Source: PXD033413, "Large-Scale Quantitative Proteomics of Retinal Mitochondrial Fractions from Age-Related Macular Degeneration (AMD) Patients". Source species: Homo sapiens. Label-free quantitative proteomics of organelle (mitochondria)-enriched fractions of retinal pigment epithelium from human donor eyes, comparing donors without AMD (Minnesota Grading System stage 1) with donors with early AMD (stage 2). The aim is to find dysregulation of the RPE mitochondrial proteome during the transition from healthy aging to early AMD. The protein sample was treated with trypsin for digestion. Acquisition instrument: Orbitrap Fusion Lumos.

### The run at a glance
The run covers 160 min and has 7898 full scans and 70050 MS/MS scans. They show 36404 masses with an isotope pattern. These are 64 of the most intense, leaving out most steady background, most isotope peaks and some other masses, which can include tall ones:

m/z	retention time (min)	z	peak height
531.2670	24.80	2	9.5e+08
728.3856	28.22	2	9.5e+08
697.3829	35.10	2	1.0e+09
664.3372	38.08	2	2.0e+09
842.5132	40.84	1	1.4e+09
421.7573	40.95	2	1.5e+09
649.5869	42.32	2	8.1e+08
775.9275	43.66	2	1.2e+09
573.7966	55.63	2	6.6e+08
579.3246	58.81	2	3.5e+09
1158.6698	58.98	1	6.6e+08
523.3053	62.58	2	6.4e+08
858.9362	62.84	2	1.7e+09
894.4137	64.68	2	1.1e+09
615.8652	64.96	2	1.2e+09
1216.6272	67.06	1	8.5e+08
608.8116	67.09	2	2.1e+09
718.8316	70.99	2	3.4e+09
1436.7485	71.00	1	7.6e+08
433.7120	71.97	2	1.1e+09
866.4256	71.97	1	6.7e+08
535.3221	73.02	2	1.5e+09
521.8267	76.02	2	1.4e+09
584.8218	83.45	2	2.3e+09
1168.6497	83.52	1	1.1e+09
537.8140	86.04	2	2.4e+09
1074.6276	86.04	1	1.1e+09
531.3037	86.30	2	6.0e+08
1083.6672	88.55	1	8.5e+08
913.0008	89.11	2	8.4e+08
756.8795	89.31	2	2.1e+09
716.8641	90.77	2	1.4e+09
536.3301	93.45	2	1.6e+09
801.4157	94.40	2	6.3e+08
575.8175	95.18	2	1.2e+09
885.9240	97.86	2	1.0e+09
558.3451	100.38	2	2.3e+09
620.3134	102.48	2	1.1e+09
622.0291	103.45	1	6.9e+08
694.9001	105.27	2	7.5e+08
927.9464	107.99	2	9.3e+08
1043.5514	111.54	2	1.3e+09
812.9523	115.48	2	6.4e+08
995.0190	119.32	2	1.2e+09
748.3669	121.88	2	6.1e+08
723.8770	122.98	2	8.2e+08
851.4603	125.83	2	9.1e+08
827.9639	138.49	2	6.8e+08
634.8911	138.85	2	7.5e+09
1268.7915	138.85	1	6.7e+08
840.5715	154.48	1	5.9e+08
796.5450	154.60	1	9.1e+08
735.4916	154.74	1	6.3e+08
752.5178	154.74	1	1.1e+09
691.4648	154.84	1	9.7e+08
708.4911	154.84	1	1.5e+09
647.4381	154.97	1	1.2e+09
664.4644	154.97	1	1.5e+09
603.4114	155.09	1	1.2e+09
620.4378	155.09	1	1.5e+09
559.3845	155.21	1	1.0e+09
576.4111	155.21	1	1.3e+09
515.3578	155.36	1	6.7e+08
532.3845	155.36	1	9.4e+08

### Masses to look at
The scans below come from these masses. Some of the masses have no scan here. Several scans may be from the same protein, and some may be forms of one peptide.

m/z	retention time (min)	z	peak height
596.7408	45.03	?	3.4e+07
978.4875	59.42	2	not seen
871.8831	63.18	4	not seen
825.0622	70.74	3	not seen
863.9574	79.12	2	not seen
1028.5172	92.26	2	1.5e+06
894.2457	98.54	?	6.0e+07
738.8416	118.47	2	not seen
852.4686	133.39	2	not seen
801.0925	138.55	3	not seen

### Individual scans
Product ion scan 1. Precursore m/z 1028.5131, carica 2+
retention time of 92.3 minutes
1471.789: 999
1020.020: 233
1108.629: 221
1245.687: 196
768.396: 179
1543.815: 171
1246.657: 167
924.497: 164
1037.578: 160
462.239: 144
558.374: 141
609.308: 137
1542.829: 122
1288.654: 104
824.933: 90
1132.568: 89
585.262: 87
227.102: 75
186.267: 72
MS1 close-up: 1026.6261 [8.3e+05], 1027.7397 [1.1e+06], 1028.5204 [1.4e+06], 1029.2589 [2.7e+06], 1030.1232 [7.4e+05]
Assignments: 768.396 = y7; 924.497 = y8; 1037.578 = y9; 1108.629 = y10; 1245.687 = y11; 1471.789 = y13; 1542.829 = y14; 585.262 = b6; 1132.568 = b11; 1288.654 = b12; 1020.020 = precursor-NH3^2
Candidates, best first:
1. VANDNAPEHALRPGFLSTF - high
Source protein: Ragulator complex protein LAMTOR3 (LAMTOR3, Q9UHA4)

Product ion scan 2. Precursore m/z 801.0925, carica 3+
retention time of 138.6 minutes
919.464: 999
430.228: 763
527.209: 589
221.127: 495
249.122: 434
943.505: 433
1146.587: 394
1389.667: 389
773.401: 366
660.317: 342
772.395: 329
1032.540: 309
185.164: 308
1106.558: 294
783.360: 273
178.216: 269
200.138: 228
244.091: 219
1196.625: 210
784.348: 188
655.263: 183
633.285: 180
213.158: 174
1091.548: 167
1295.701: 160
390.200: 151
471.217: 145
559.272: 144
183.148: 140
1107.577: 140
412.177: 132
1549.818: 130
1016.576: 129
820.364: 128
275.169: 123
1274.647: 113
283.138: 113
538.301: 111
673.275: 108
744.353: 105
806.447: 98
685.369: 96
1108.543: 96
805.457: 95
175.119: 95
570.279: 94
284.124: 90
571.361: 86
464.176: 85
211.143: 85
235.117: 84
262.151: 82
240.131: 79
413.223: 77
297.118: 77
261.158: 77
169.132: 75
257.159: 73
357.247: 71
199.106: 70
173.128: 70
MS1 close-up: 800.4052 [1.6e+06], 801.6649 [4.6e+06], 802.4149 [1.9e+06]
Assignments: 430.228 = y4; 559.272 = y5; 660.317 = y6; 773.401 = y7; 943.505 = y9; 1106.558 = y10; 249.122 = b2; 1196.625 = b10; 1295.701 = b11; 1032.540 = b9-NH3; 221.127 = a2; 284.124 = internal EPG
Candidates, best first:
1. TFIFSEKPVFVYGLLTEPGEK - high
Source protein: Sortilin-related receptor (SORL1, Q92673)
Probable co-eluting peptide: LVDQNIFSFYLSR (2+), giving 175.119 = y1; 213.158 = b2; 262.151 = y2; 772.395 = y6; 919.464 = y7; 1146.587 = y9; 1274.647 = y10; 1389.667 = y11

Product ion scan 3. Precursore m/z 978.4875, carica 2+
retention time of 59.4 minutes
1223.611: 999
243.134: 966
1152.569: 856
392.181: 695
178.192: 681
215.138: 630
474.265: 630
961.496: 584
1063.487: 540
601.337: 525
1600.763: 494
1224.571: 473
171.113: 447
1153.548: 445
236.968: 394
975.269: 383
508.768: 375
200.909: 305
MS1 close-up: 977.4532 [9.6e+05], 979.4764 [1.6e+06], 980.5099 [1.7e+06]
Assignments: 474.265 = y4; 1152.569 = y10; 1223.611 = y11; 1600.763 = y14; 243.134 = b2; 1063.487 = b10; 215.138 = a2; 171.113 = internal VA; 392.181 = internal LYD
Candidates, best first:
1. ELLYDVAGSDKYQVNNK - high
Source protein: Phospholipase A and acyltransferase 3 (PLAAT3, P53816)

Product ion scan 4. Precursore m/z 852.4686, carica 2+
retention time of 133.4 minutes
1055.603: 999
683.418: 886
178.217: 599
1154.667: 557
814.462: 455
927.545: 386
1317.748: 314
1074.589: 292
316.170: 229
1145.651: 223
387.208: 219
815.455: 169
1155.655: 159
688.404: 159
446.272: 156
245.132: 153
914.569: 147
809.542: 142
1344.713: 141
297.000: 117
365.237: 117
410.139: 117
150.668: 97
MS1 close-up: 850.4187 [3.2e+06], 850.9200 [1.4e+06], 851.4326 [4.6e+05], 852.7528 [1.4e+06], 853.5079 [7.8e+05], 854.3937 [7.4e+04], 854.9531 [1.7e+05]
Assignments: 683.418 = y6; 814.462 = y7; 927.545 = y8; 1055.603 = y9; 1154.667 = y10; 1317.748 = y11; 245.132 = b2; 316.170 = b3; 387.208 = b4
Candidates, best first:
1. LMAAYVQLMPALVQR - very high
Source protein: Mitochondrial import inner membrane translocase subunit Tim10 B (TIMM10B, Q9Y5J6)

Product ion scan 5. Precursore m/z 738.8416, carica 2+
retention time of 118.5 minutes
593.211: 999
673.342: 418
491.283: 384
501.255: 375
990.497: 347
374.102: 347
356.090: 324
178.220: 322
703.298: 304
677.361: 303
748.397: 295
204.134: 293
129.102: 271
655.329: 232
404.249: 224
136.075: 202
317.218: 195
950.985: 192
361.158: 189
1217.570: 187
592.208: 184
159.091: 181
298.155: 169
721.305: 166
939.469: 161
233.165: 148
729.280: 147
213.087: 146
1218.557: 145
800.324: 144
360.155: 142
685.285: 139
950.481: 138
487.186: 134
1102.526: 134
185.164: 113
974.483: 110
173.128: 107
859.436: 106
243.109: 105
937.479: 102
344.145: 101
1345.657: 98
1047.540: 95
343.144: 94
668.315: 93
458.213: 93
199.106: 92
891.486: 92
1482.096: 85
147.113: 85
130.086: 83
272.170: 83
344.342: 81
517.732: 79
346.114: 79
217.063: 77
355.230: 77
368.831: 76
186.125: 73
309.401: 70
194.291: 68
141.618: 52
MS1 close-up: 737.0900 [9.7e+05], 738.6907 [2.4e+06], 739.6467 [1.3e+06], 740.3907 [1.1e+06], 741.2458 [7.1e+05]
Assignments: 147.113 = y1; 204.134 = y2; 317.218 = y3; 404.249 = y4; 491.283 = y5; 677.361 = y6; 748.397 = y7; 990.497 = y9; 374.102 = b3; 487.186 = b4; 800.324 = b7; 129.102 = y1-H2O; 130.086 = y1-NH3; 186.125 = y2-H2O; 859.436 = y8-NH3; 356.090 = b3-H2O; 217.063 = a2; 159.091 = imm. W
Candidates, best first:
1. C[+39.9949]TELNQAWSSLGK - moderate
Source protein: Spectrin alpha chain, non-erythrocytic 1 (SPTAN1, Q13813), if the peptide is right

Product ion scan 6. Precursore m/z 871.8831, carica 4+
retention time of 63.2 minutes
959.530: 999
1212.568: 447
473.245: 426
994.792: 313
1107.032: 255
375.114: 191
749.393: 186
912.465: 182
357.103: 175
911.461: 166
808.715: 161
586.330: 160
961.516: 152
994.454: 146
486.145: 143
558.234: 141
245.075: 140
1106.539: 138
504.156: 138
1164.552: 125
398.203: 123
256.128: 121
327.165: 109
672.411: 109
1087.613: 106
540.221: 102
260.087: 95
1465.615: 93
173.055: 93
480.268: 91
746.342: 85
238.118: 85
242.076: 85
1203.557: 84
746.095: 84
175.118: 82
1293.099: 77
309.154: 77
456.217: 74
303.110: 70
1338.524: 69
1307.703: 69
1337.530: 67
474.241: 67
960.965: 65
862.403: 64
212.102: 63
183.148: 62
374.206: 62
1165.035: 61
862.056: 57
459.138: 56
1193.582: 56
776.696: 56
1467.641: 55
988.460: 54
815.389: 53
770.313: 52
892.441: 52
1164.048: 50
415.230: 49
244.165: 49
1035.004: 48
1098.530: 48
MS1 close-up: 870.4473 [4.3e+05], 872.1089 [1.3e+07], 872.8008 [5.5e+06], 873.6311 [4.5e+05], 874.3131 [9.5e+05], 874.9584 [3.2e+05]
Assignments: 175.118 = y1; 473.245 = y4; 586.330 = y5; 749.393 = y6; 959.530 = y8; 480.268 = y8^2; 1087.613 = y9; 1307.703 = y11; 892.441 = y15^2; 960.965 = y16^2; 1106.539 = y19^2; 1164.048 = y20^2; 1212.568 = y21^2; 808.715 = y21^3; 862.056 = y22^3; 994.454 = y27^3; 173.055 = b2; 260.087 = b3; 375.114 = b4; 504.156 = b5; 456.217 = y4-NH3; 1203.557 = y21-H2O^2; 242.076 = b3-H2O; 357.103 = b4-H2O; 486.145 = b5-H2O; 238.118 = internal PGT-H2O; 245.075 = internal DE; 256.128 = internal PGT; 303.110 = internal AAC[+57.0215]; 327.165 = internal PGTA; 374.206 = internal PLY; 398.203 = internal PGTAA; 558.234 = internal PGTAAC[+57.0215]; 994.792 = y27^3 13C; 1107.032 = y19^2 13C; 1164.552 = y20^2 13C
Candidates, best first:
1. DGSDEPGTAAC[+57.0215]PN[+0.9840]GSFHC[+57.0215]TNTGYKPLYIPSNR - high
Source protein: Glucosidase 2 subunit beta (PRKCSH, P14314)

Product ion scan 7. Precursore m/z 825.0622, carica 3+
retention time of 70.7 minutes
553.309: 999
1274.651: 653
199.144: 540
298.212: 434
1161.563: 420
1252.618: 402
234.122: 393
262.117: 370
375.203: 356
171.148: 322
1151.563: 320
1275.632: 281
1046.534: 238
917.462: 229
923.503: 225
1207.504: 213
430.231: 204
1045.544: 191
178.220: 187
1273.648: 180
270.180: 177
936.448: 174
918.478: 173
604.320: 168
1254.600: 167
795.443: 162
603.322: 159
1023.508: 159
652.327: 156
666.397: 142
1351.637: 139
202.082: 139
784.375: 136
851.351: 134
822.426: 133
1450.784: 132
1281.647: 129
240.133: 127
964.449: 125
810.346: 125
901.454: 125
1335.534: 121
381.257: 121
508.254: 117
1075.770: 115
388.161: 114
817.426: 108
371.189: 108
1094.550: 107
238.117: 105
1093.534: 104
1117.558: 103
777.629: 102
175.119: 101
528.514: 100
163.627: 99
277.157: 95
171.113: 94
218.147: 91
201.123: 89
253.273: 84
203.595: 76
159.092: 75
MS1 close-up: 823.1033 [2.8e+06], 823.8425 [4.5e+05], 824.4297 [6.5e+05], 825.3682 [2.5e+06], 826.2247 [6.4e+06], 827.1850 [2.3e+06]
Assignments: 175.119 = y1; 553.309 = y5; 277.157 = y5^2; 666.397 = y6; 795.443 = y7; 923.503 = y8; 508.254 = b5; 810.346 = b9; 1274.651 = y12-NH3
Candidates, best first:
1. EGHALGGGMEADGPASLQELPPSPR - high
Source protein: F-box only protein 50 (NCCRP1, Q6ZVX7)
Probable co-eluting peptide: NFILDQTNVSAAAQR (2+), giving 262.117 = b2; 375.203 = b3; 603.322 = y6; 1045.544 = y10; 1273.648 = y12

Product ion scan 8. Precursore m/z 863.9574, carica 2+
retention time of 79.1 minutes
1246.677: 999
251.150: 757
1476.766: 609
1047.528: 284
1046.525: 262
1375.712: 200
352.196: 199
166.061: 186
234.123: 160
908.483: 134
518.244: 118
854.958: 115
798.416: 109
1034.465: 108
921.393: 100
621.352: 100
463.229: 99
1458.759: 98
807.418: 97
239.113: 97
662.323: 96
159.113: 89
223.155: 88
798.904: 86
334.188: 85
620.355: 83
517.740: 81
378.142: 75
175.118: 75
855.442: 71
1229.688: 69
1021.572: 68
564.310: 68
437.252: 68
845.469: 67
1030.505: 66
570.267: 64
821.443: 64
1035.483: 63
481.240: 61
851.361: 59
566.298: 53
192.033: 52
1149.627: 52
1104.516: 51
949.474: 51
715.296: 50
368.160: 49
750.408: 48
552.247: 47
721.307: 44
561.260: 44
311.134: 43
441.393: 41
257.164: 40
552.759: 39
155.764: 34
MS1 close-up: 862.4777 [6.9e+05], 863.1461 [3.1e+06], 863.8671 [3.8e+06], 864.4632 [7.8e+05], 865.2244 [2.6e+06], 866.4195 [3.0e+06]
Assignments: 175.118 = y1; 437.252 = y3; 566.298 = y4; 750.408 = y6; 821.443 = y7; 908.483 = y8; 1021.572 = y9; 1149.627 = y10; 1246.677 = y11; 1375.712 = y12; 1476.766 = y13; 807.418 = y14^2; 251.150 = b2; 352.196 = b3; 481.240 = b4; 257.164 = y2-NH3; 1458.759 = y13-H2O; 798.416 = y14-H2O^2; 798.904 = y14-NH3^2; 334.188 = b3-H2O; 463.229 = b4-H2O; 223.155 = a2; 854.958 = precursor-H2O^2; 855.442 = precursor-NH3^2; 239.113 = internal HT
Candidates, best first:
1. IHTEPQLSAALEYVR - very high
Source protein: Glutamine--tRNA ligase (QARS1, P47897)

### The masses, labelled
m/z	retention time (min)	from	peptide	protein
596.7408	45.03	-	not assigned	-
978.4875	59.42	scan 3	ELLYDVAGSDKYQVNNK	PLAAT3
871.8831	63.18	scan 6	DGSDEPGTAAC[+57.0215]PN[+0.9840]GSFHC[+57.0215]TNTGYKPLYIPSNR	PRKCSH
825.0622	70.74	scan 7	EGHALGGGMEADGPASLQELPPSPR	NCCRP1
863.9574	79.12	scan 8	IHTEPQLSAALEYVR	QARS1
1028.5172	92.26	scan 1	VANDNAPEHALRPGFLSTF	LAMTOR3
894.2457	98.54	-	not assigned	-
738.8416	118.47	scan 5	C[+39.9949]TELNQAWSSLGK (uncertain)	SPTAN1, if the peptide is right
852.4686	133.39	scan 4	LMAAYVQLMPALVQR	TIMM10B
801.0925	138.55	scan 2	TFIFSEKPVFVYGLLTEPGEK	SORL1